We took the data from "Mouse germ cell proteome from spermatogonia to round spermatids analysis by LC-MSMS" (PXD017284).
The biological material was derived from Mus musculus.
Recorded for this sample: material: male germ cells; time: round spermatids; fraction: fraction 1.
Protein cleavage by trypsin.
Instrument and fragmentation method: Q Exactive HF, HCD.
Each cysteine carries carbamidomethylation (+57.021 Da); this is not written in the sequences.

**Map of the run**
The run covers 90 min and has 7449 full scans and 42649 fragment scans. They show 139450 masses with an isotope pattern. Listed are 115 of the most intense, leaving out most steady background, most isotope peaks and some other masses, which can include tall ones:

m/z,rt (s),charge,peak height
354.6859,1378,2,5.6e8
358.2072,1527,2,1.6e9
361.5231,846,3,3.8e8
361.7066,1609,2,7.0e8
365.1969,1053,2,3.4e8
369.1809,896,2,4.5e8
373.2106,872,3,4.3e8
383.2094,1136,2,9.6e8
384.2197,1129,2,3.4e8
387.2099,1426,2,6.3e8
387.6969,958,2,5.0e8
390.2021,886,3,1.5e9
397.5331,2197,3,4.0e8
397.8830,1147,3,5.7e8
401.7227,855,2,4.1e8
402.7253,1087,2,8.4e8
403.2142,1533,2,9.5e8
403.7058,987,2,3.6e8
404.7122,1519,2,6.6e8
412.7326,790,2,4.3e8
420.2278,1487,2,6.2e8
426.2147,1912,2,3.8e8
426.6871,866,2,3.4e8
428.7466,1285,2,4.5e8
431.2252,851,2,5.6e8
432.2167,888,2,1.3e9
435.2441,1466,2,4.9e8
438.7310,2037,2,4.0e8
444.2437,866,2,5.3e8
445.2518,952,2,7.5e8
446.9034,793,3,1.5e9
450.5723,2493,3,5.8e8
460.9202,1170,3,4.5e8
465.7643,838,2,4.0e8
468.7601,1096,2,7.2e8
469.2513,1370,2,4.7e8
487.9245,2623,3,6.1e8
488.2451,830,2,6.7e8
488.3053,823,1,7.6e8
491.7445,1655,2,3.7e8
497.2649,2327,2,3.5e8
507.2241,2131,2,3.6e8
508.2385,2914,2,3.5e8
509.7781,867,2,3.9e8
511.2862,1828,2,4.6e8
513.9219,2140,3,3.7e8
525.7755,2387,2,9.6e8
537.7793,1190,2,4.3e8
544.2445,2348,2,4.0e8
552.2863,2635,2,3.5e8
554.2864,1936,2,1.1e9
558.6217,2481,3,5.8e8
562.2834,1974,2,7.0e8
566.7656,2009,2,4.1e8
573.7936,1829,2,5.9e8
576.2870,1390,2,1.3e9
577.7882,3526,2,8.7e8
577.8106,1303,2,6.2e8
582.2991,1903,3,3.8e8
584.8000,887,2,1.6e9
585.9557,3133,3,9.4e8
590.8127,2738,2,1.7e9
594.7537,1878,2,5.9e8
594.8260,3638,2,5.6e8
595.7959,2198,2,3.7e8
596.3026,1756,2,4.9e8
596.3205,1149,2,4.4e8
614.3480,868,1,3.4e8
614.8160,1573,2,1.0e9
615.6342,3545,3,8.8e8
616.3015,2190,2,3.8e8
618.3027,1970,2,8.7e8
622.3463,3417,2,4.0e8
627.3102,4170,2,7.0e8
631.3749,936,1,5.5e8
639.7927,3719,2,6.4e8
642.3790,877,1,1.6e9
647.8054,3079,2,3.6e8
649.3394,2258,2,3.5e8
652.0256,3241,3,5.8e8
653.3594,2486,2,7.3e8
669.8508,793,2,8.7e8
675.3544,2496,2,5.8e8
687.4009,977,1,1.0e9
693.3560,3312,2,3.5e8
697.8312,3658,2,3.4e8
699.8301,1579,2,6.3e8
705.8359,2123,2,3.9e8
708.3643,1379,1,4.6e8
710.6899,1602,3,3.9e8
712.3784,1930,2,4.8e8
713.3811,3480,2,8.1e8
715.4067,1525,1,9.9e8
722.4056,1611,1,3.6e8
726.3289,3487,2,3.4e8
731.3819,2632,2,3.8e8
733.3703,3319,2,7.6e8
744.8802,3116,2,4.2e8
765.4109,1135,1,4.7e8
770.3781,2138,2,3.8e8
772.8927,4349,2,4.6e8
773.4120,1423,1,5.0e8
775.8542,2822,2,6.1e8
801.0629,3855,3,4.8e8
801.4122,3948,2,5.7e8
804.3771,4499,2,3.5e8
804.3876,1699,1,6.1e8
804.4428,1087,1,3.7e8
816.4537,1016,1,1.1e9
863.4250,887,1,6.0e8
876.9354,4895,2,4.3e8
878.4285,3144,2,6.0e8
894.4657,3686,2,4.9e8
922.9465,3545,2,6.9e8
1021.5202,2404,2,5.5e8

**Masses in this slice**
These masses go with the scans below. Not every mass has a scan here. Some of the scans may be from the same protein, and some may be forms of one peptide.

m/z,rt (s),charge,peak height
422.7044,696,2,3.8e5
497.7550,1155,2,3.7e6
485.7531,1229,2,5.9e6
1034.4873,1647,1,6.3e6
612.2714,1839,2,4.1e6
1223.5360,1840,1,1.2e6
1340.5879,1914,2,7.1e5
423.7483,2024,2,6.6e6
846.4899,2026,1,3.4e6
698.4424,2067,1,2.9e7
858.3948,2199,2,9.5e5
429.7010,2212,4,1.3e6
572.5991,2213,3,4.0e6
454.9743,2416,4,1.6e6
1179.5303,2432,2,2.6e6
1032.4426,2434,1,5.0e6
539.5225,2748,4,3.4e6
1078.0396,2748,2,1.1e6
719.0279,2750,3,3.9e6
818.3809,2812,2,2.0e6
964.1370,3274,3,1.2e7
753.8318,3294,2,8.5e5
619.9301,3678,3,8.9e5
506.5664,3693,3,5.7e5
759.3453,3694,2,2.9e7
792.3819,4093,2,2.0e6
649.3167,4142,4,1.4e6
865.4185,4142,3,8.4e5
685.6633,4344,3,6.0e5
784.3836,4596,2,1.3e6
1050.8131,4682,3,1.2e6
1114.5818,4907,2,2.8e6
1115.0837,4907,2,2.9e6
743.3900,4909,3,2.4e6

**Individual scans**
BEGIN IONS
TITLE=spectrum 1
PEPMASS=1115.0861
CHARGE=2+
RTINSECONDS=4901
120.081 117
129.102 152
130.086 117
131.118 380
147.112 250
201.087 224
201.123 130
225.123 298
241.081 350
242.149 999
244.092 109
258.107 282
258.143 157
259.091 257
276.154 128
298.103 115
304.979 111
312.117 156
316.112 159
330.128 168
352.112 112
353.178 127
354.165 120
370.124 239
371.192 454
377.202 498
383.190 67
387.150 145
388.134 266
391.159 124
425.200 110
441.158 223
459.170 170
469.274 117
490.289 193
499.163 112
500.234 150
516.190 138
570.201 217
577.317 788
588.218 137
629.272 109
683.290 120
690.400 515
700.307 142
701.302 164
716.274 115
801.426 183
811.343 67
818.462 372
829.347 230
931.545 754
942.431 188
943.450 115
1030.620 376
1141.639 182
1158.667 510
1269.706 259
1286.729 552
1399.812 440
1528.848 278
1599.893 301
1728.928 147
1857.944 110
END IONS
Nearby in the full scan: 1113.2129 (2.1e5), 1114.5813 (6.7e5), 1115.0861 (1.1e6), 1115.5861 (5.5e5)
Labelled peaks: y1 (147.112) | y2 (276.154) | y3 (377.202) | y4 (490.289) | y5 (577.317) | y6 (690.400) | y7 (818.462) | y8 (931.545) | y9 (1030.620) | y10 (1158.667) | y11 (1286.729) | y12 (1399.812) | y13 (1528.848) | y14 (1599.893) | y15 (1728.928) | b2 (242.149) | b3 (371.192) | b4 (500.234) | b5 (629.272) | b6 (700.307) | b7 (829.347) | b8 (942.431) | y1-H2O (129.102) | y1-NH3 (130.086) | y2-H2O (258.143) | y7-NH3 (801.426) | y10-NH3 (1141.639) | y11-NH3 (1269.706) | b2-NH3 (225.123) | b3-H2O (353.178) | b3-NH3 (354.165) | b6-NH3 (683.290) | b7-H2O (811.343) | EA internal (201.087) | LS internal (201.123) | EE-H2O internal (241.081) | QE internal (258.107) | EE internal (259.091) | EEA-H2O internal (312.117) | EEA internal (330.128) | EEE-H2O internal (370.124) | QEE internal (387.150) | EEE internal (388.134) | EEEA internal (459.170) | LQQV internal (469.274) | QEEE internal (516.190)
Top candidate: LQEEEAELQQVLQLSLTEK selected as M+1
Estimated confidence: high
Protein: Ankyrin repeat domain-containing protein 13A (Ankrd13a, Q80UP5)

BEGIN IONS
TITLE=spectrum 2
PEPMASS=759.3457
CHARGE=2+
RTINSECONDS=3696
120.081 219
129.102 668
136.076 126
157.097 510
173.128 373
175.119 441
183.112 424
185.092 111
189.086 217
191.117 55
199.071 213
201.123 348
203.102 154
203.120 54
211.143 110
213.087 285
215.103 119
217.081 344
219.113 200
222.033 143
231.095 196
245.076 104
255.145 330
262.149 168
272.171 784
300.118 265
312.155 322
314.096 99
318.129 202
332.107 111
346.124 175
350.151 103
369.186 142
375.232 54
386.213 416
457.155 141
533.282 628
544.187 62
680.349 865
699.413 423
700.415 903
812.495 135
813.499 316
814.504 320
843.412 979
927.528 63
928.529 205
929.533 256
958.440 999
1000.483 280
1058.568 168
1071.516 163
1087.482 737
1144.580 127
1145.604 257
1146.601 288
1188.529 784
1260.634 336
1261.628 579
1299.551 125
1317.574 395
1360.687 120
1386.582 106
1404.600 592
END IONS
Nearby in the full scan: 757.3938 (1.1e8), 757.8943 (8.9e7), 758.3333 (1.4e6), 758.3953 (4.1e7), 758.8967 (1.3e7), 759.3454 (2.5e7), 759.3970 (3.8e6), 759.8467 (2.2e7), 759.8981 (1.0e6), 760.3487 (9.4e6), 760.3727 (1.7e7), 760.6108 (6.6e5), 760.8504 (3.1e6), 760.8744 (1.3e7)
Labelled peaks: y1 (175.119) | y2 (272.171) | y3 (386.213) | y4 (533.282) | y5 (680.349) | y6 (843.412) | y7 (958.440) | y8 (1087.482) | y9 (1188.529) | y10 (1317.574) | y11 (1404.600) | b2 (201.123) | y2-NH3 (255.145) | y3-NH3 (369.186) | y10-H2O (1299.551) | y11-H2O (1386.582) | b2-H2O (183.112) | b3-H2O (312.155) | a2 (173.128) | SE-CO internal (189.086) | SE-H2O internal (199.071) | ET-CO internal (203.102) | ET-H2O internal (213.087) | SE internal (217.081) | ET internal (231.095) | ED internal (245.076) | SET-H2O internal (300.118) | SET internal (318.129) | TED internal (346.124) | imm F (120.081) | imm Y (136.076)
Top candidate: ISETEDYFFNPR
Estimated confidence: high
Protein: WD repeat-containing protein 62 (Wdr62, Q3U3T8)

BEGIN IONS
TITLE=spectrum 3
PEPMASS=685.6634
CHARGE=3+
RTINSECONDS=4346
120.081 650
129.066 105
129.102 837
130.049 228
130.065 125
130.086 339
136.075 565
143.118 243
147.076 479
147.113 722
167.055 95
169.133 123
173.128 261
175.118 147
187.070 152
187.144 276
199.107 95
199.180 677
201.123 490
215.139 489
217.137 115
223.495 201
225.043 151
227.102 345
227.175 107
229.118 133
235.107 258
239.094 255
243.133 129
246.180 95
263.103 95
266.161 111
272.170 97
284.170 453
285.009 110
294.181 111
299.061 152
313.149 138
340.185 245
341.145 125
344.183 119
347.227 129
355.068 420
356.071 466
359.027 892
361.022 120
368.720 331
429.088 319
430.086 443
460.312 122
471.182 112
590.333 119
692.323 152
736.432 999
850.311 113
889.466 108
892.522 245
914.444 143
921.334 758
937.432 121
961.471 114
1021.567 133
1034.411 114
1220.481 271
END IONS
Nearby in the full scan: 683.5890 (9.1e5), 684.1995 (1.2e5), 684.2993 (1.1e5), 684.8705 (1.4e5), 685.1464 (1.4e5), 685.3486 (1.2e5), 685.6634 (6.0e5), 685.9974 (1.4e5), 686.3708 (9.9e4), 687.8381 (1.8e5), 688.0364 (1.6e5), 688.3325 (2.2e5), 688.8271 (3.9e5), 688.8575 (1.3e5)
Labelled peaks: y1 (147.113) | y2 (284.170) | y6 (736.432) | y6^2 (368.720) | y8 (892.522) | y9 (1021.567) | b7 (850.311) | b8 (921.334) | b9 (1034.411) | b11 (1220.481) | y1-H2O (129.102) | y1-NH3 (130.086) | y2-H2O (266.161) | y17-H2O^2 (961.471) | PEL internal (340.185) | imm Y (136.075)
Top candidate: DYHN[Deamidated]TSMALEGVPELLHK
Estimated confidence: medium
Protein: Ankyrin repeat domain-containing protein 13A (Ankrd13a, Q80UP5), if the peptide is right

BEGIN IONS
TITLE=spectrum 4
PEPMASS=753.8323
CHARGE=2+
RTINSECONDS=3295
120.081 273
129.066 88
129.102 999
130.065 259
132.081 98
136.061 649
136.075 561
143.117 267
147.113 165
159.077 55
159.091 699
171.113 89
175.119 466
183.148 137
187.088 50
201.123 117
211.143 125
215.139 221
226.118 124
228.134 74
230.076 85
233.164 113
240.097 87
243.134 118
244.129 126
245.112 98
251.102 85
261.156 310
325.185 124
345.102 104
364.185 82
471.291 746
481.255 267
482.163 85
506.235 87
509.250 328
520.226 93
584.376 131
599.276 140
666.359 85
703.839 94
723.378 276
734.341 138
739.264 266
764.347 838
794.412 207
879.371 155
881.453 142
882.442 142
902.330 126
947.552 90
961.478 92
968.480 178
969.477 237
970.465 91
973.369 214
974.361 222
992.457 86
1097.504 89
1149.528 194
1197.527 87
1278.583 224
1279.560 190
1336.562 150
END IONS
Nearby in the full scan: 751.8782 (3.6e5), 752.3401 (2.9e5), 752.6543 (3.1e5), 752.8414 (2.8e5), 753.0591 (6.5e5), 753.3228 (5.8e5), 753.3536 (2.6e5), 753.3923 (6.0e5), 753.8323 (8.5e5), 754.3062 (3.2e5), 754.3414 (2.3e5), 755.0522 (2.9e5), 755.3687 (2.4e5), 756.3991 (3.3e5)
Labelled peaks: y1 (175.119) | y4 (520.226) | y6 (764.347) | y7 (879.371) | y8 (992.457) | y12 (1336.562) | b2 (171.113) | b3 (228.134) | a2 (143.117) | GGD internal (230.076) | GGDD internal (345.102) | imm F (120.081)
Top candidate: AVGGDDLDPFGCQR
Estimated confidence: high
Protein: Proteasome inhibitor PI31 subunit (Psmf1, Q8BHL8)

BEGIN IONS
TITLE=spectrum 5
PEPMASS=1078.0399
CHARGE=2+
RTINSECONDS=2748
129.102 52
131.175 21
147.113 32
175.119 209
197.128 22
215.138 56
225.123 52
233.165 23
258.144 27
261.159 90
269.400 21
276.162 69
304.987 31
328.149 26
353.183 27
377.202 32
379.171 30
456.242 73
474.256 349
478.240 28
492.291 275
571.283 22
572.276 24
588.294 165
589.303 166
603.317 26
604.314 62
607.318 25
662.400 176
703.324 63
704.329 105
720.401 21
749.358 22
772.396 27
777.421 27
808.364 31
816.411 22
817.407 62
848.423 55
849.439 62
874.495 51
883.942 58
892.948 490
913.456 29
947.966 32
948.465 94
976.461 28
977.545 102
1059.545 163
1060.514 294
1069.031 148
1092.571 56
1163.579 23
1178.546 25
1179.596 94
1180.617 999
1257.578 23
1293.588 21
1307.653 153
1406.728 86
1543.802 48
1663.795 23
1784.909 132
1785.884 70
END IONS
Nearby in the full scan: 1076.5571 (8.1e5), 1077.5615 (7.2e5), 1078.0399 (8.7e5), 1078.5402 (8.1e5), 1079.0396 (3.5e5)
Labelled peaks: y1 (175.119) | y4 (492.291) | y5 (607.318) | y6 (720.401) | y7 (849.439) | y8 (977.545) | y9 (1092.571) | y10 (1179.596) | y11 (1307.653) | y12 (1406.728) | y13 (1543.802) | y13^2 (772.396) | y16 (1784.909) | y16^2 (892.948) | b7 (749.358) | b8 (848.423) | b11 (1178.546) | b15 (1663.795) | y5-H2O (589.303) | y16-H2O^2 (883.942) | y17-H2O^2 (947.966) | y17-NH3^2 (948.465) | b2-H2O (225.123) | b3-H2O (353.183) | a2 (215.138) | precursor-H2O^2 (1069.031) | KE internal (258.144) | PGSH internal (379.171) | PGSHV internal (478.240)
Top candidate: ELQPGSHVQSDKEIDAFVR
Estimated confidence: high
Protein: Choline dehydrogenase, mitochondrial (Chdh, Q8BJ64)

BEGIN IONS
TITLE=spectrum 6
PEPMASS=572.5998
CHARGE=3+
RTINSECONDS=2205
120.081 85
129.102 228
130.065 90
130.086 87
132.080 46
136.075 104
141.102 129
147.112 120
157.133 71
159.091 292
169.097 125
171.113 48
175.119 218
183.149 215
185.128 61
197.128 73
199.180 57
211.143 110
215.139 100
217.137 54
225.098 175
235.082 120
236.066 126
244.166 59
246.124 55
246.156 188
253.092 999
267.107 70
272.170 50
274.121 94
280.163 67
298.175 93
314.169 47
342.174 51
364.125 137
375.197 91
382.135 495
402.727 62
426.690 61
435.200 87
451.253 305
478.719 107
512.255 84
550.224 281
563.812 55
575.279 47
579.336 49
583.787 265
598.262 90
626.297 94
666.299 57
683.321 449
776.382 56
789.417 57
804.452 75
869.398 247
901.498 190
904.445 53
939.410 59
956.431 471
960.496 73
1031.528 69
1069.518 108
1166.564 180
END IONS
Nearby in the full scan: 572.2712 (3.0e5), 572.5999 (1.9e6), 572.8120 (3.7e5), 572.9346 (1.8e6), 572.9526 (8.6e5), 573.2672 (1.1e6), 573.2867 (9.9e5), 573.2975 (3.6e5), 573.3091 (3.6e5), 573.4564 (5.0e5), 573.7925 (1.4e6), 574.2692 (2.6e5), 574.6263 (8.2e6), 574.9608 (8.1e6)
Labelled peaks: y1 (175.119) | y2 (246.156) | y3 (375.197) | y4 (512.255) | y5 (626.297) | y6 (683.321) | y7 (869.398) | y7^2 (435.200) | y8 (956.431) | y8^2 (478.719) | y9 (1069.518) | y10 (1166.564) | y10^2 (583.787) | b2 (253.092) | b3 (382.135) | b5 (550.224) | y6-NH3 (666.299) | y7-NH3^2 (426.690) | y8-NH3 (939.410) | y10-NH3^2 (575.279) | b2-H2O (235.082) | b3-H2O (364.125) | a2 (225.098) | PA-CO internal (141.102) | PA internal (169.097) | PL-CO internal (183.149) | PL internal (211.143) | HE internal (267.107) | PLS-H2O internal (280.163) | PLS internal (298.175) | imm W (159.091)
Top candidate: DHEPAPLSWGNHEAR
Estimated confidence: high
Protein: WD repeat-containing protein 62 (Wdr62, Q3U3T8)

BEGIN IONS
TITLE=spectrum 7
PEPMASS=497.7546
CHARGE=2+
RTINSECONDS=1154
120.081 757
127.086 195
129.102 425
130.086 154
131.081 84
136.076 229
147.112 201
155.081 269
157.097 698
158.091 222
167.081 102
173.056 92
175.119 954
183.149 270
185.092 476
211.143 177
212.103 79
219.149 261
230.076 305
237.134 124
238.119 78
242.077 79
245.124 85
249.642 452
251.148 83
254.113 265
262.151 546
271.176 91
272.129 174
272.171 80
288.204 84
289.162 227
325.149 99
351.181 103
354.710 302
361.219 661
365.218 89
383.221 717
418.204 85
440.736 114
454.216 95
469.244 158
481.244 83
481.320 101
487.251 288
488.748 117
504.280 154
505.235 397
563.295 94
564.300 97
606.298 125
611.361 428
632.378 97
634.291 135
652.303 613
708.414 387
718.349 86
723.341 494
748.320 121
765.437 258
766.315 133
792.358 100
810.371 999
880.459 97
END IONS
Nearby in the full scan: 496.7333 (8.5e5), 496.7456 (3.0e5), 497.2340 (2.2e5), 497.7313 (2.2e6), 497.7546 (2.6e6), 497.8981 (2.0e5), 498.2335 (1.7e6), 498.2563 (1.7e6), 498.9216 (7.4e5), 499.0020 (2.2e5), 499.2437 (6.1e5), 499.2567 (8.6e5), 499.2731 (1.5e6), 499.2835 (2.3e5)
Labelled peaks: y1 (175.119) | y2 (262.151) | y3 (361.219) | y5 (611.361) | y6 (708.414) | y6^2 (354.710) | y7 (765.437) | y7^2 (383.221) | y8 (880.459) | y8^2 (440.736) | y9^2 (469.244) | b3 (230.076) | b7 (634.291) | y1-NH3 (158.091) | y2-NH3 (245.124) | a7 (606.298) | precursor-H2O^2 (488.748)
Top candidate: GGDGPLHVSR
Estimated confidence: high
Protein: Choline dehydrogenase, mitochondrial (Chdh, Q8BJ64)

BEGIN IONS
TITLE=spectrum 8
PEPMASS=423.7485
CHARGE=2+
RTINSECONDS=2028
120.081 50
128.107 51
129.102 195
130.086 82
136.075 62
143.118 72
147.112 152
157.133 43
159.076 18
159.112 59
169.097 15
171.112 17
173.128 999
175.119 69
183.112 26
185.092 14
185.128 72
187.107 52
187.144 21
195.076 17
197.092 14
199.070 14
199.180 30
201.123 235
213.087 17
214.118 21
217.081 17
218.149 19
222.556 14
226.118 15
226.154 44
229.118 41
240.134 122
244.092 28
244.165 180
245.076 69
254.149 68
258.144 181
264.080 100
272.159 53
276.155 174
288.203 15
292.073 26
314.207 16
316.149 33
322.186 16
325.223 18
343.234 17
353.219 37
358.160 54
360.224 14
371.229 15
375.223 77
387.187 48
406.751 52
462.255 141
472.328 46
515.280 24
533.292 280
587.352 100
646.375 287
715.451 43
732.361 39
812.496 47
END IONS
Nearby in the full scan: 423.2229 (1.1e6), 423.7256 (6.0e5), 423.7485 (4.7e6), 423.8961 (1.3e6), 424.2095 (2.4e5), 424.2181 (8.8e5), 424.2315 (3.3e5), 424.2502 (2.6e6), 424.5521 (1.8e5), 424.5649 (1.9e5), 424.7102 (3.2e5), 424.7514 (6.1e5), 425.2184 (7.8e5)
Labelled peaks: y1 (147.112) | y2 (276.155) | y3 (375.223) | y4 (462.255) | y5 (533.292) | y6 (646.375) | b2 (201.123) | b3 (314.207) | y1-H2O (129.102) | y1-NH3 (130.086) | y2-H2O (258.144) | y5-H2O (515.280) | y7-H2O^2 (371.229) | b2-H2O (183.112) | a2 (173.128) | IA-CO internal (157.133) | AS internal (159.076) | SV-CO internal (159.112) | SV-H2O internal (169.097) | IA internal (185.128) | SV internal (187.107) | VE internal (229.118) | IAS-H2O internal (254.149) | IAS internal (272.159) | SVE internal (316.149) | ASVE internal (387.187)
Top candidate: SLIASVEK
Estimated confidence: high
Protein: Cullin-4B (Cul4b, A2A432)

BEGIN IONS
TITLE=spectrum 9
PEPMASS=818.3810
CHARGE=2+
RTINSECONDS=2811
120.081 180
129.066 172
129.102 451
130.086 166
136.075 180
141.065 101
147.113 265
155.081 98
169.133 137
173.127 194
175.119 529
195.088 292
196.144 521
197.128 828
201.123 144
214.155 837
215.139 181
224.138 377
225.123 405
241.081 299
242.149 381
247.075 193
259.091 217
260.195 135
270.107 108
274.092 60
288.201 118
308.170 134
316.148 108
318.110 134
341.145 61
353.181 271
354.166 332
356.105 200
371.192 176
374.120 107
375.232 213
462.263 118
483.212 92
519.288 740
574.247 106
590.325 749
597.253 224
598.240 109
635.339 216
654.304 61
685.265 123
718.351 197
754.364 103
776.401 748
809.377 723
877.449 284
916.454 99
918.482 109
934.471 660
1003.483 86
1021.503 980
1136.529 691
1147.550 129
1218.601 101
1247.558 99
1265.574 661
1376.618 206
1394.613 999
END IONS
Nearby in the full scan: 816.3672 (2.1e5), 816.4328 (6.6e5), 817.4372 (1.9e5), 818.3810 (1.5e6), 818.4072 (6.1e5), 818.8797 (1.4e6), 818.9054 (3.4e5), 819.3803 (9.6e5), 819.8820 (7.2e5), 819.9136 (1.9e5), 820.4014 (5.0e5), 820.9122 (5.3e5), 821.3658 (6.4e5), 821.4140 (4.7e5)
Labelled peaks: y1 (175.119) | y2 (288.201) | y3 (375.232) | y4 (462.263) | y5 (519.288) | y6 (590.325) | y7 (776.401) | y8 (877.449) | y9 (934.471) | y10 (1021.503) | y11 (1136.529) | y12 (1265.574) | y13 (1394.613) | b2 (242.149) | b3 (371.192) | y9-H2O (916.454) | y10-H2O (1003.483) | y12-H2O (1247.558) | b2-H2O (224.138) | b2-NH3 (225.123) | b3-H2O (353.181) | b3-NH3 (354.166) | b4-NH3 (483.212) | b5-H2O (597.253) | b5-NH3 (598.240) | b6-NH3 (685.265) | a2 (214.155) | precursor-H2O^2 (809.377) | AG internal (129.066) | SL-CO internal (173.127) | SL internal (201.123) | EE-H2O internal (241.081) | EE internal (259.091) | EED-H2O internal (356.105) | EED internal (374.120)
Top candidate: QLEEDSGTWAGSSLR
Estimated confidence: high
Protein: Rho guanine nucleotide exchange factor 2 (Arhgef2, H3BJX8)

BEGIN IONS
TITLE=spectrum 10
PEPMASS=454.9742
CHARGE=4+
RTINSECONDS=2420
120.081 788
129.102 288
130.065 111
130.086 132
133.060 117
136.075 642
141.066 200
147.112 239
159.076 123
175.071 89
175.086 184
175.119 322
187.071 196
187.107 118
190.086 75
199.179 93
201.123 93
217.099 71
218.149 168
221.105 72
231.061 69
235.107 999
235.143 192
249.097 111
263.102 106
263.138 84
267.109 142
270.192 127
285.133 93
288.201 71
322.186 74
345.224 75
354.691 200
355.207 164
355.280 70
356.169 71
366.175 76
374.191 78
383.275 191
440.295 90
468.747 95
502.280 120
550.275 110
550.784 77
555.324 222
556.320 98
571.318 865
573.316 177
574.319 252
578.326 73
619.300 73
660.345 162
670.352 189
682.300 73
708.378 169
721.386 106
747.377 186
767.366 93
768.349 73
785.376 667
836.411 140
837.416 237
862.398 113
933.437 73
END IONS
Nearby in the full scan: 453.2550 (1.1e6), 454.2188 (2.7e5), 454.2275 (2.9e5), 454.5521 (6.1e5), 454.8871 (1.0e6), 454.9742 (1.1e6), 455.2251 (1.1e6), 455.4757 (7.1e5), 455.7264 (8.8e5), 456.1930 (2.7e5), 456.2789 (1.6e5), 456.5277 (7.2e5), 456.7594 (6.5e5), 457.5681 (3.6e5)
Labelled peaks: y1 (147.112) | y2 (218.149) | y3 (355.207) | y4 (502.280) | y5 (573.316) | y6 (660.345) | y7 (747.377) | y7^2 (374.191) | y8 (862.398) | y9 (933.437) | b2 (270.192) | b3 (383.275) | b4 (440.295) | b5 (555.324) | b6 (670.352) | b7 (785.376) | y1-H2O (129.102) | y1-NH3 (130.086) | y2-NH3 (201.123) | b7-H2O (767.366) | b7-NH3 (768.349) | a3 (355.280) | AFH internal (356.169) | imm F (120.081)
Top candidate: RLLGDDDVADSSAFHAK
Estimated confidence: high
Protein: WD repeat-containing protein 62 (Wdr62, Q3U3T8)

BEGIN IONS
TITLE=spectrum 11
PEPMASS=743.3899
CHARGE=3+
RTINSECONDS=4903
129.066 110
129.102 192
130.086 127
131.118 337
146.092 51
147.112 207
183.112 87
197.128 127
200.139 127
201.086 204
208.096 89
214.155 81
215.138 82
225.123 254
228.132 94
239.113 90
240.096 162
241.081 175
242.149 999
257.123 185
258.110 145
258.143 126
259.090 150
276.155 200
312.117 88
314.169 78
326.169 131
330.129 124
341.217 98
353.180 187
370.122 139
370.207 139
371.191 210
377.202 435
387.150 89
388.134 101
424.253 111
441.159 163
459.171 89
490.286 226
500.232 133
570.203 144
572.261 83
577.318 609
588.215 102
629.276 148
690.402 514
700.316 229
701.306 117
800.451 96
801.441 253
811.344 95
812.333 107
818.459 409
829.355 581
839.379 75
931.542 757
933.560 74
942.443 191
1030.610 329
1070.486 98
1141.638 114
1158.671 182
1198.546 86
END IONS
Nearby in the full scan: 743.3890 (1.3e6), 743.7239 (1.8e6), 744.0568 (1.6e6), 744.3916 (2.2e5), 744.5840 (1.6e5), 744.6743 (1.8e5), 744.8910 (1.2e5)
Labelled peaks: y1 (147.112) | y2 (276.155) | y3 (377.202) | y4 (490.286) | y5 (577.318) | y6 (690.402) | y7 (818.459) | y8 (931.542) | y9 (1030.610) | y10 (1158.671) | y14^2 (800.451) | b2 (242.149) | b3 (371.191) | b4 (500.232) | b5 (629.276) | b6 (700.316) | b7 (829.355) | b8 (942.443) | b10 (1198.546) | y1-H2O (129.102) | y1-NH3 (130.086) | y2-H2O (258.143) | y7-NH3 (801.441) | y10-NH3 (1141.638) | b2-NH3 (225.123) | b3-H2O (353.180) | b7-H2O (811.344) | b7-NH3 (812.333) | a2 (214.155) | LT-H2O internal (197.128) | QV-CO internal (200.139) | EA internal (201.086) | LT internal (215.138) | QV internal (228.132) | EE-H2O internal (241.081) | QQ internal (257.123) | EE internal (259.090) | EEA-H2O internal (312.117) | AEL internal (314.169) | EEA internal (330.129) | QVL internal (341.217) | EEE-H2O internal (370.122) | LQQ internal (370.207) | QEE internal (387.150) | EEE internal (388.134) | EEEA internal (459.171)
Top candidate: LQEEEAELQQVLQLSLTEK
Estimated confidence: high
Protein: Ankyrin repeat domain-containing protein 13A (Ankrd13a, Q80UP5)

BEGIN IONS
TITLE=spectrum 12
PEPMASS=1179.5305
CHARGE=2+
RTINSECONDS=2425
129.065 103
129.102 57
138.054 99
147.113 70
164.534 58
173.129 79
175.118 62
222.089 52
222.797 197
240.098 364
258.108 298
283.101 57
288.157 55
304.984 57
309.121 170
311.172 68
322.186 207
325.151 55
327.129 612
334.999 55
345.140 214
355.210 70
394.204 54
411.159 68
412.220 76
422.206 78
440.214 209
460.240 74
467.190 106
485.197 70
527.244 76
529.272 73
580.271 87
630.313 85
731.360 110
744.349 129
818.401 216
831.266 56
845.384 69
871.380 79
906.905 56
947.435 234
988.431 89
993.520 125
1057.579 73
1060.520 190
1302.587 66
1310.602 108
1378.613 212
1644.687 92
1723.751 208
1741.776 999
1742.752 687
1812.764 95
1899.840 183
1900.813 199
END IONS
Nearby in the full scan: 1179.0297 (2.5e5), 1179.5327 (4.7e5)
Labelled peaks: y1 (147.113) | y3 (355.210) | y5 (529.272) | y6 (630.313) | y7 (731.360) | y8 (818.401) | y9 (947.435) | y10 (1060.520) | y12 (1310.602) | y15 (1644.687) | y16 (1741.776) | y16^2 (871.380) | y17^2 (906.905) | y18 (1899.840) | b2 (258.108) | b3 (345.140) | y1-H2O (129.102) | y16-H2O (1723.751) | b2-H2O (240.098) | b3-H2O (327.129) | b4-H2O (440.214) | b5-H2O (527.244) | SIS internal (288.157)
Top candidate: EQSISAPSSCSYLESTTSSHAK selected as M+1
Estimated confidence: high
Protein: WD repeat-containing protein 62 (Wdr62, Q3U3T8)

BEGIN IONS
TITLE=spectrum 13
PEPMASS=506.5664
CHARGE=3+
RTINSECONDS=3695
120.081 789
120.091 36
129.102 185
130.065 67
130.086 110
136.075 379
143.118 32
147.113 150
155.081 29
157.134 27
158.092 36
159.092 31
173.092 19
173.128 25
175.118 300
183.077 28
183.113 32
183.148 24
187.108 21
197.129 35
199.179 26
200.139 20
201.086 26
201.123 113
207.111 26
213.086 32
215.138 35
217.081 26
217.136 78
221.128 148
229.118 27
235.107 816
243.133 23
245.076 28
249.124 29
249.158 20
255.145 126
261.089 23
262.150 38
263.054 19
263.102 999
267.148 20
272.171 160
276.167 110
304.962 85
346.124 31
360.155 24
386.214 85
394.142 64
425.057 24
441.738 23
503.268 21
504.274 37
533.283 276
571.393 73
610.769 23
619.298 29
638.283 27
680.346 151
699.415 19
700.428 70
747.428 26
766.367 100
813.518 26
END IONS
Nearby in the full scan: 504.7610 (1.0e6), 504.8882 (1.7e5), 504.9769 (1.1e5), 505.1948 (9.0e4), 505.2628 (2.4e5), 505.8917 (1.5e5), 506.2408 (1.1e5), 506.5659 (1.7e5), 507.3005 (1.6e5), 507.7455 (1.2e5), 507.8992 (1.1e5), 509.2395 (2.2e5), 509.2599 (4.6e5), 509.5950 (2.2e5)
The same neutral mass as scan 2, in a different charge state and at about the same time. Recurring here: that scan's b2, y1, y2, y3, y4 and y5.
Labelled peaks: y1 (175.118) | y2 (272.171) | y3 (386.214) | y4 (533.283) | y5 (680.346) | b2 (201.123) | y1-NH3 (158.092) | y2-NH3 (255.145) | b2-H2O (183.113) | a2 (173.128) | TED internal (346.124) | imm F (120.081) | imm Y (136.075)
Top candidate: ISETEDYFFNPR
Estimated confidence: high
Protein: WD repeat-containing protein 62 (Wdr62, Q3U3T8)

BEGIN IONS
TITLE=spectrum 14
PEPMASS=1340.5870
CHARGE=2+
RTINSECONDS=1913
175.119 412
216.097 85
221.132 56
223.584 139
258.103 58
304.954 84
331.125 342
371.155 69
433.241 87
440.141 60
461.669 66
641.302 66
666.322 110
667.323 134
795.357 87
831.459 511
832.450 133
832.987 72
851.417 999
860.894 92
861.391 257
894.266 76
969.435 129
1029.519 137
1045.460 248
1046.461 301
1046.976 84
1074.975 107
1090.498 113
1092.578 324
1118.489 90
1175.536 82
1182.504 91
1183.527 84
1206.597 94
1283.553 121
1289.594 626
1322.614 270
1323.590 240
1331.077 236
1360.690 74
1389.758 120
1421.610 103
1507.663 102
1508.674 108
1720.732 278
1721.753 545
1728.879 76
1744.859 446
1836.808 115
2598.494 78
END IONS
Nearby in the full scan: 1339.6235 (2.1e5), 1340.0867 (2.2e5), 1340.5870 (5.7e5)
Labelled peaks: y1 (175.119) | y5 (666.322) | y6 (795.357) | y8 (1045.460) | y9 (1182.504) | y10 (1283.553) | y12 (1507.663) | b2 (216.097) | b3 (331.125) | b18 (1720.732) | b18^2 (860.894) | precursor-NH3^2 (1331.077) | PASN[Deamidated] internal (371.155) | y5+i (667.323) | b18^2+i (861.391) | y8+i (1046.461) | y12+i (1508.674)
Top candidate: SQDLSGPASN[Deamidated]GGVSHTHSYEAQYER selected as M+2
Estimated confidence: fairly high
Protein: Ankyrin repeat domain-containing protein 13A (Ankrd13a, Q80UP5)

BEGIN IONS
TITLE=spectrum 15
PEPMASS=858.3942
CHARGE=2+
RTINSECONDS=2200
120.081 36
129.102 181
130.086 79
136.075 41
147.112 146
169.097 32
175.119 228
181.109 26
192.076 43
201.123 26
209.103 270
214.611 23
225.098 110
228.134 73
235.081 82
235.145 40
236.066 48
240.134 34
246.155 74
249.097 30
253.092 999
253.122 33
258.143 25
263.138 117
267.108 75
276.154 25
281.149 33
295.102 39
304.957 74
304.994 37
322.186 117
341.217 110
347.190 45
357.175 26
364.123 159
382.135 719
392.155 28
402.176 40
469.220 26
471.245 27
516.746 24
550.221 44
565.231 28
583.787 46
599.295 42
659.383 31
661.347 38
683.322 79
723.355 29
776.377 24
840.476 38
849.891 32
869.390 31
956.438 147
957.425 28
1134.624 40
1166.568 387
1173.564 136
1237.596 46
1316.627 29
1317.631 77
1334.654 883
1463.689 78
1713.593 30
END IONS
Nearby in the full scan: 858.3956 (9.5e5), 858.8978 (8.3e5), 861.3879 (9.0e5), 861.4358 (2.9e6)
The same neutral mass as scan 6, at another charge and at about the same time. The peaks in common include scan 6's b5, y1, y2, y6, y7, y8, y10 and y10^2.
Labelled peaks: y1 (175.119) | y2 (246.155) | y6 (683.322) | y7 (869.390) | y8 (956.438) | y10 (1166.568) | y10^2 (583.787) | y11 (1237.596) | y12 (1334.654) | y13 (1463.689) | b2 (253.092) | b3 (382.135) | b5 (550.221) | y12-NH3 (1317.631) | y13-H2O^2 (723.355) | b2-H2O (235.081) | b3-H2O (364.123) | a2 (225.098) | PA internal (169.097) | LS internal (201.123) | HE-H2O internal (249.097) | HE internal (267.108)
Top candidate: DHEPAPLSWGNHEAR
Estimated confidence: high
Protein: WD repeat-containing protein 62 (Wdr62, Q3U3T8)

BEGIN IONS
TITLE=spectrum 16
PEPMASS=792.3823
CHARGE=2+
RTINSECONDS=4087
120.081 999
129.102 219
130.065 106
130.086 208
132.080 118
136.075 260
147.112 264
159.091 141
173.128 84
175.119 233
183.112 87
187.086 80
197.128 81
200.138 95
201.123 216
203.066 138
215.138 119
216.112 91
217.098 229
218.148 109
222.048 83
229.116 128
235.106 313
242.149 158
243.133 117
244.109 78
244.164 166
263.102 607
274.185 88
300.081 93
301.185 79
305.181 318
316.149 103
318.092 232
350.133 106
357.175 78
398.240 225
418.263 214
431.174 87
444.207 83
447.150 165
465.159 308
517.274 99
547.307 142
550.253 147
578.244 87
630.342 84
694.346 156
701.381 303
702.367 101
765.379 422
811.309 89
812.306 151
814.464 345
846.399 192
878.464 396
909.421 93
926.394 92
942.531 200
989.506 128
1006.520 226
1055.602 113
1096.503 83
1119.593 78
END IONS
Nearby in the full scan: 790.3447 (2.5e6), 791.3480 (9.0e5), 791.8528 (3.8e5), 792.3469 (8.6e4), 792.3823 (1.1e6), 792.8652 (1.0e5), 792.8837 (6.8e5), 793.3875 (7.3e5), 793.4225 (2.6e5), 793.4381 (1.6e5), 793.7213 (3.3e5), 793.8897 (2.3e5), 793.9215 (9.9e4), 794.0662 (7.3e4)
Labelled peaks: y1 (147.112) | y2 (218.148) | y3 (305.181) | y4 (418.263) | y5 (547.307) | y6 (694.346) | y7 (765.379) | y8 (878.464) | y9 (1006.520) | b2 (263.102) | b3 (350.133) | b4 (465.159) | b5 (578.244) | y1-H2O (129.102) | y1-NH3 (130.086) | y2-H2O (200.138) | y2-NH3 (201.123) | y6-CH4SO (630.342) | y7-CH4SO (701.381) | y8-CH4SO (814.464) | y10-CH4SO (1055.602) | b4-H2O (447.150) | a2 (235.106) | a5 (550.253) | DS internal (203.066) | EL-CO internal (215.138) | DL internal (229.116) | LQ internal (242.149) | EL internal (243.133) | DSD-H2O internal (300.081) | SDL internal (316.149) | DSD internal (318.092) | DLQ internal (357.175) | DSDL internal (431.174) | SDLQ internal (444.207) | imm F (120.081)
Top candidate: FDSDLQLAM[Oxidation]ELSAK
Estimated confidence: high
Protein: Ankyrin repeat domain-containing protein 13A (Ankrd13a, Q80UP5)

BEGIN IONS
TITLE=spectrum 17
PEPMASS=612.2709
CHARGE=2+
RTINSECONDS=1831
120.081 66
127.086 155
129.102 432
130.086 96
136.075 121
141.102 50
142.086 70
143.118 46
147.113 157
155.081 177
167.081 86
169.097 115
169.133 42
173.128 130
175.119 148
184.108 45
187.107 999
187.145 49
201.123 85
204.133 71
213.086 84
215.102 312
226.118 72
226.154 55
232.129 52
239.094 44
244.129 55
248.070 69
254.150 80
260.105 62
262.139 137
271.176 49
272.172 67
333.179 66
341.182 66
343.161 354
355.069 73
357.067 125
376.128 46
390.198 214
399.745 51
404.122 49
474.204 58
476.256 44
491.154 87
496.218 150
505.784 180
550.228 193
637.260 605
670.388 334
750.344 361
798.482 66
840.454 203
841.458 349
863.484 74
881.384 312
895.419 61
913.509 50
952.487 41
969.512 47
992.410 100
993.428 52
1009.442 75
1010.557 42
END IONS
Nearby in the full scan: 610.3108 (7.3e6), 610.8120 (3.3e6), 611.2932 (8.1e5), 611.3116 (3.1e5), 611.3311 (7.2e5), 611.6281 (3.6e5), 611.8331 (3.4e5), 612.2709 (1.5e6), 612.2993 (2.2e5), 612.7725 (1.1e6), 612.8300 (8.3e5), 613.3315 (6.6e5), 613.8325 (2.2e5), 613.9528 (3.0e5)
Labelled peaks: y1 (147.113) | y2 (262.139) | y3 (333.179) | y4 (390.198) | y5 (550.228) | y6 (637.260) | y7 (750.344) | y8 (881.384) | y9 (1009.442) | b2 (215.102) | b3 (343.161) | b4 (474.204) | y1-H2O (129.102) | y1-NH3 (130.086) | y2-H2O (244.129) | y9-NH3 (992.410) | y9-H2O^2 (496.218) | a2 (187.107) | IS-CO internal (173.128) | IS internal (201.123) | SC internal (248.070) | QM internal (260.105) | SCGA internal (376.128) | CGAD internal (404.122)
Top candidate: DVQMISCGADK
Estimated confidence: high
Protein: WD repeat-containing protein 62 (Wdr62, Q3U3T8)

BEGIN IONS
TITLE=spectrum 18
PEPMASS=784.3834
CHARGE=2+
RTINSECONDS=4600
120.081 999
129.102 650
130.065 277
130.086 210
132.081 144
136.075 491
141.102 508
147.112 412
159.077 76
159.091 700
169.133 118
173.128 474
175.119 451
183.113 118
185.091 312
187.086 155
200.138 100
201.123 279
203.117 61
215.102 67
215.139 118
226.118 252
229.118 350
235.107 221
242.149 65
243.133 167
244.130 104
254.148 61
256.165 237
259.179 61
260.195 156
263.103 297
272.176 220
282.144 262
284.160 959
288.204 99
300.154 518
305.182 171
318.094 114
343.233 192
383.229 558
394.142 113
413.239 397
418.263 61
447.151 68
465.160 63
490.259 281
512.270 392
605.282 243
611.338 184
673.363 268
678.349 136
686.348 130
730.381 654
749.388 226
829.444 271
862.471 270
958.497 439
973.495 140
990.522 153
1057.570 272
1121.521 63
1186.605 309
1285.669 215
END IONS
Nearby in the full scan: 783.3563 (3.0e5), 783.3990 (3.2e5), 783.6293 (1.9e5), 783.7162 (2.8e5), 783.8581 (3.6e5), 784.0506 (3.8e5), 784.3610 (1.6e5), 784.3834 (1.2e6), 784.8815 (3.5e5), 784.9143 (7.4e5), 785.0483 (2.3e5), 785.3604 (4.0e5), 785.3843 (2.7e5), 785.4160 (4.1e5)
Against scan 16, the neutral mass is about 16.00 Da lighter. Shared peaks include scan 16's b2, b4, y1, y3 and y4. Shifted by that mass: that scan's y6 to 678.349, y7 to 749.388, y8 to 862.471, y9 to 990.522.
Labelled peaks: y1 (147.112) | y3 (305.182) | y4 (418.263) | y6 (678.349) | y7 (749.388) | y8 (862.471) | y9 (990.522) | b2 (263.103) | b4 (465.160) | y1-H2O (129.102) | y1-NH3 (130.086) | y2-H2O (200.138) | y2-NH3 (201.123) | y9-NH3 (973.495) | b4-H2O (447.151) | a2 (235.107) | DSD internal (318.094) | imm F (120.081)
Top candidate: FDSDLQLAMELSAK
Estimated confidence: high
Protein: Ankyrin repeat domain-containing protein 13A (Ankrd13a, Q80UP5)

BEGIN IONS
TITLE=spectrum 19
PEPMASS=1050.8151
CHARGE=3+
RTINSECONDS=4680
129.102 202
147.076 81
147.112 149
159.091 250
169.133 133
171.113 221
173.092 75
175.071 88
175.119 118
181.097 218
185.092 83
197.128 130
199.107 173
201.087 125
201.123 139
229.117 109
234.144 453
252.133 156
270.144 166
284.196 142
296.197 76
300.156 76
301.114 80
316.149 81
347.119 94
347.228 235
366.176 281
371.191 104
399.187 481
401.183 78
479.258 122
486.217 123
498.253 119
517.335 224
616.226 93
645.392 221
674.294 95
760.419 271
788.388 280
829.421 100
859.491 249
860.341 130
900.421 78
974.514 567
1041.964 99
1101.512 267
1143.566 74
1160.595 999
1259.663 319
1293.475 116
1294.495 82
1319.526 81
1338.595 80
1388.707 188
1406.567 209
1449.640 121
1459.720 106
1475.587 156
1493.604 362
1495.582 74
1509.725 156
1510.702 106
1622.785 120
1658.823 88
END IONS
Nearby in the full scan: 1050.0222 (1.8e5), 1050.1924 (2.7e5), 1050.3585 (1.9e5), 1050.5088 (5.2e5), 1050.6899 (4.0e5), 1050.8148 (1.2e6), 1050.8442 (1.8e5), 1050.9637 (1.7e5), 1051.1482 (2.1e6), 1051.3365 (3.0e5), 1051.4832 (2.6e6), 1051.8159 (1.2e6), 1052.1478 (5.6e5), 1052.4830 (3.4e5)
Labelled peaks: y1 (147.112) | y2 (234.144) | y3 (347.228) | y5 (517.335) | y6 (645.392) | y7 (760.419) | y8 (859.491) | y9 (974.514) | y10 (1160.595) | y11 (1259.663) | y12 (1388.707) | y13 (1459.720) | y15^2 (829.421) | b2 (175.071) | b4 (347.119) | b12 (1293.475) | b13 (1406.567) | b14 (1493.604) | y1-H2O (129.102) | y10-NH3 (1143.566) | b7-H2O (616.226) | b14-H2O (1475.587) | a2 (147.076) | GL internal (171.113) | TA internal (173.092) | PT-H2O internal (181.097) | SP internal (185.092) | PT internal (199.107) | AE internal (201.087) | LS internal (201.123) | DL internal (229.117) | PTA-H2O internal (252.133) | PTA internal (270.144) | GLI internal (284.196) | AEV internal (300.156) | DQG internal (301.114) | DLS internal (316.149) | PTAE internal (399.187) | VWD internal (401.183) | PTAEV internal (498.253) | imm W (159.091)
Top candidate: SSGDGTEWDKDDLSPTAEVWDVDQGLISK
Estimated confidence: high
Protein: Striatin-3 (Strn3, Q9ERG2)

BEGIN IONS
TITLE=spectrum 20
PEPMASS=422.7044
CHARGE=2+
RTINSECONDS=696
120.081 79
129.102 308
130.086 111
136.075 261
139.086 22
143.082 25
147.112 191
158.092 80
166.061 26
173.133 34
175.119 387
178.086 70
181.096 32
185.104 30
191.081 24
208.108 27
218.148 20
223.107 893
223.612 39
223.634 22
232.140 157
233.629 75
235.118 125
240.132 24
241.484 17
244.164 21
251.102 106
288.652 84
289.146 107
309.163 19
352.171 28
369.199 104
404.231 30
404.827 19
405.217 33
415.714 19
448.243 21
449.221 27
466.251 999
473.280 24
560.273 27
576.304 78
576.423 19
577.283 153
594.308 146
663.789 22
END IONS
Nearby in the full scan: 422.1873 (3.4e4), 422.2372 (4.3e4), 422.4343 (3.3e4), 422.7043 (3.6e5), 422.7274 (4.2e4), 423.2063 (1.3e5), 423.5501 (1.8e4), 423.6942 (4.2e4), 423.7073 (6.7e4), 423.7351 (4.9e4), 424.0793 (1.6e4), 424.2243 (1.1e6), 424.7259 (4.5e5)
Labelled peaks: y1 (175.119) | y2 (232.140) | y3 (369.199) | y4 (466.251) | y4^2 (233.629) | y5 (594.308) | b2 (251.102) | y1-NH3 (158.092) | y3-NH3 (352.171) | y4-H2O (448.243) | y4-NH3 (449.221) | y5-NH3 (577.283) | y5-NH3^2 (289.146) | a2 (223.107) | PH internal (235.118) | imm Y (136.075)
Top candidate: SYQPHGR
Estimated confidence: high
Protein: WD repeat-containing protein 62 (Wdr62, Q3U3T8)

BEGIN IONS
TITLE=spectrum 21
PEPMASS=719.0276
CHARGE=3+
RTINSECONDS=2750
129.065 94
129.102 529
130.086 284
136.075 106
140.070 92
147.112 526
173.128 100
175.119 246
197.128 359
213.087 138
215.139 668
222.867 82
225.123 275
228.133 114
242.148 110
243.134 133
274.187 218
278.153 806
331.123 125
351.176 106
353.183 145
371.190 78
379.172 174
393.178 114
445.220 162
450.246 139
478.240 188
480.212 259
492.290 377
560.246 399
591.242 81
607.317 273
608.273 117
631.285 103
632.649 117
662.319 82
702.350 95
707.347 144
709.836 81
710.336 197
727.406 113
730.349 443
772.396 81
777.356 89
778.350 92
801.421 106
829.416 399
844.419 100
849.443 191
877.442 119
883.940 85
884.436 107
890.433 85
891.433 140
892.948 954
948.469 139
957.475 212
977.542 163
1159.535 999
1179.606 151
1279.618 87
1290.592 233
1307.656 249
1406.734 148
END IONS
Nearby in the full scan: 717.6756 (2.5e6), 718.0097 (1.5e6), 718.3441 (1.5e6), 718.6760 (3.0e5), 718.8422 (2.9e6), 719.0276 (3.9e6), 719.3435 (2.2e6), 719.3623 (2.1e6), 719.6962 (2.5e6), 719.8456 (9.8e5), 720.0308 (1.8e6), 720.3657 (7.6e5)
Same neutral mass as scan 5, at another charge and at about the same time. Recurring here: scan 5's y5, y7, y8, y10, y11, y12, y13^2 and y16^2.
Labelled peaks: y1 (175.119) | y2 (274.187) | y4 (492.290) | y5 (607.317) | y7 (849.443) | y8 (977.542) | y10 (1179.606) | y11 (1307.656) | y12 (1406.734) | y13^2 (772.396) | y15^2 (844.419) | y16^2 (892.948) | b2 (243.134) | b3 (371.190) | y16-H2O^2 (883.940) | y16-NH3^2 (884.436) | y17-NH3^2 (948.469) | b2-H2O (225.123) | b3-H2O (353.183) | b13-NH3^2 (709.836) | a2 (215.139) | QSD internal (331.123) | PGSH internal (379.172) | PGSHV internal (478.240)
Top candidate: ELQPGSHVQSDKEIDAFVR
Estimated confidence: high
Protein: Choline dehydrogenase, mitochondrial (Chdh, Q8BJ64)

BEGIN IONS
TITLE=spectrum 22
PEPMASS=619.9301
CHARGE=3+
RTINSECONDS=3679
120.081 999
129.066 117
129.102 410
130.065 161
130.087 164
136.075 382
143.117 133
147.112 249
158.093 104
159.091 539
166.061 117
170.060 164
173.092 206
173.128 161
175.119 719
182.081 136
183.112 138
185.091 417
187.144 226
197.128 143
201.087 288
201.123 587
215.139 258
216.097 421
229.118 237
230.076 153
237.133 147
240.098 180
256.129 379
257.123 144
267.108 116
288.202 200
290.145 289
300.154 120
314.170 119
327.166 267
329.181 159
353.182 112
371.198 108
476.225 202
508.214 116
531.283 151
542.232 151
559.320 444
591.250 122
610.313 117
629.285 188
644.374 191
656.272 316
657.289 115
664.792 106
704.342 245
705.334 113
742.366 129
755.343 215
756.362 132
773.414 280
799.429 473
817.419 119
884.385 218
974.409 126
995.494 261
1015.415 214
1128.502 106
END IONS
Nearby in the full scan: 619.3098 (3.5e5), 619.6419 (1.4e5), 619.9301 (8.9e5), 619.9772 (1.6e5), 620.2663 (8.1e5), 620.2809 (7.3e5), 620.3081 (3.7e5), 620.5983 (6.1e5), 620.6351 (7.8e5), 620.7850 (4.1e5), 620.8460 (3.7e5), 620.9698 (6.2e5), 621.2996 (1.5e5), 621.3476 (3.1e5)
Labelled peaks: y1 (175.119) | y2 (290.145) | y4 (542.232) | y5 (656.272) | y6 (755.343) | y7 (884.385) | y8 (1015.415) | y8^2 (508.214) | y9 (1128.502) | y10^2 (629.285) | y11^2 (664.792) | b3 (230.076) | b9 (974.409) | y1-NH3 (158.093) | AEL internal (314.170) | imm W (159.091)
Top candidate: GGDNWAELMEVNHDDR
Estimated confidence: high
Protein: Ankyrin repeat domain-containing protein 13A (Ankrd13a, Q80UP5)

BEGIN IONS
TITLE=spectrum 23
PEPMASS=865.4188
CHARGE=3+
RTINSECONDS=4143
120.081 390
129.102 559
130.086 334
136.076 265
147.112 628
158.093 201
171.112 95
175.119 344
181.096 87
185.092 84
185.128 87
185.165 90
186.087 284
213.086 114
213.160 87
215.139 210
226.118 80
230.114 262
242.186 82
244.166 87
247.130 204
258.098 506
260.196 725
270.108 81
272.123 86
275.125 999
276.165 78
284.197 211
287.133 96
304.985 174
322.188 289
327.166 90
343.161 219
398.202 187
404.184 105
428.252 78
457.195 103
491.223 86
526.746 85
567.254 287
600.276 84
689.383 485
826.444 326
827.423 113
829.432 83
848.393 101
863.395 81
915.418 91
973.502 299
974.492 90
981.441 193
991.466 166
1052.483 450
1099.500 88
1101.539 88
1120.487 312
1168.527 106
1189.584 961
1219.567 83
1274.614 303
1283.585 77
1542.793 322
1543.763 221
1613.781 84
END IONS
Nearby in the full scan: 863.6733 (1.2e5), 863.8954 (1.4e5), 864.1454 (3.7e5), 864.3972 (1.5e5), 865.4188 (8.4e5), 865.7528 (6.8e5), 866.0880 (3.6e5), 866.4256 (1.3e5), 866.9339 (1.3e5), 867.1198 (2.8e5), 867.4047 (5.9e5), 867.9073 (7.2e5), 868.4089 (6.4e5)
Labelled peaks: y1 (147.112) | y2 (260.196) | y7 (689.383) | y8 (826.444) | y9 (973.502) | y14 (1542.793) | b2 (275.125) | b8 (981.441) | b8^2 (491.223) | b9 (1052.483) | b9^2 (526.746) | y1-H2O (129.102) | y1-NH3 (130.086) | y2-H2O (242.186) | b3-H2O (404.184) | b7-H2O (848.393) | a2 (247.130) | LG internal (171.112) | TL internal (215.139) | PTEE internal (457.195) | imm F (120.081)
Top candidate: HHFETLTDAPTEELFHGSLGDIK
Estimated confidence: fairly high
Protein: WD repeat-containing protein 62 (Wdr62, Q3U3T8)

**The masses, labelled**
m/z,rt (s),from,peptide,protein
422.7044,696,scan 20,SYQPHGR,Wdr62
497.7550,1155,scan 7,GGDGPLHVSR,Chdh
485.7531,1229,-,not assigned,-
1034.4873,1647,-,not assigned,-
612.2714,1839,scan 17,DVQMISCGADK,Wdr62
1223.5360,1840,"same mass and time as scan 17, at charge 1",DVQMISCGADK,Wdr62
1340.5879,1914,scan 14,SQDLSGPASN[Deamidated]GGVSHTHSYEAQYER selected as M+2,Ankrd13a
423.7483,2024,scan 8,SLIASVEK,Cul4b
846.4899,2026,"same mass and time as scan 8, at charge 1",SLIASVEK,Cul4b
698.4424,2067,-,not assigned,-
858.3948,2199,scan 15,DHEPAPLSWGNHEAR,Wdr62
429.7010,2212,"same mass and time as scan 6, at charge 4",DHEPAPLSWGNHEAR,Wdr62
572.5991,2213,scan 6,DHEPAPLSWGNHEAR,Wdr62
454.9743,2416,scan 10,RLLGDDDVADSSAFHAK,Wdr62
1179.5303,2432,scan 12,EQSISAPSSCSYLESTTSSHAK selected as M+1,Wdr62
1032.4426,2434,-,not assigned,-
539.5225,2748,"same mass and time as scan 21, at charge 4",ELQPGSHVQSDKEIDAFVR,Chdh
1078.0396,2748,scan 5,ELQPGSHVQSDKEIDAFVR,Chdh
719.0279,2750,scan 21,ELQPGSHVQSDKEIDAFVR,Chdh
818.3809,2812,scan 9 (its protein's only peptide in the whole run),QLEEDSGTWAGSSLR,Arhgef2 (rests on one peptide)
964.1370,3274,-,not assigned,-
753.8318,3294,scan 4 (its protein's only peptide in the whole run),AVGGDDLDPFGCQR,Psmf1 (rests on one peptide)
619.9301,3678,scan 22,GGDNWAELMEVNHDDR,Ankrd13a
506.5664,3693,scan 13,ISETEDYFFNPR,Wdr62
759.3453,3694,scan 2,ISETEDYFFNPR,Wdr62
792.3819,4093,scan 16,FDSDLQLAM[Oxidation]ELSAK,Ankrd13a
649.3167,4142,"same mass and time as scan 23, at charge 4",HHFETLTDAPTEELFHGSLGDIK,Wdr62
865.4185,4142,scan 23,HHFETLTDAPTEELFHGSLGDIK,Wdr62
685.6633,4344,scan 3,DYHN[Deamidated]TSMALEGVPELLHK (uncertain),"Ankrd13a, if the peptide is right"
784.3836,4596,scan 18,FDSDLQLAMELSAK,Ankrd13a
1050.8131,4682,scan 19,SSGDGTEWDKDDLSPTAEVWDVDQGLISK,Strn3
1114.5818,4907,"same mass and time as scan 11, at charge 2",LQEEEAELQQVLQLSLTEK,Ankrd13a
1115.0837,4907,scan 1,LQEEEAELQQVLQLSLTEK selected as M+1,Ankrd13a
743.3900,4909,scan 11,LQEEEAELQQVLQLSLTEK,Ankrd13a

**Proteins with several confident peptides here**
- Scans 1, 11, 14, 16, 18 and 22: 4 peptides of Ankyrin repeat domain-containing protein 13A (Ankrd13a, Q80UP5). These scans cover residues 180-195, 500-524, 548-561 and 570-588 of its 588 residues. Scan 3 may belong here too.
- Scans 2, 6, 10, 12, 13, 15, 17, 20 and 23: 7 peptides of WD repeat-containing protein 62 (Wdr62, Q3U3T8). These scans cover residues 593-603, 839-855, 857-863, 1081-1115, 1207-1228 and 1275-1289 of its 1523 residues.
- Scans 5, 7 and 21: 2 peptides of Choline dehydrogenase, mitochondrial (Chdh, Q8BJ64). These scans cover residues 184-193 and 487-505 of its 596 residues.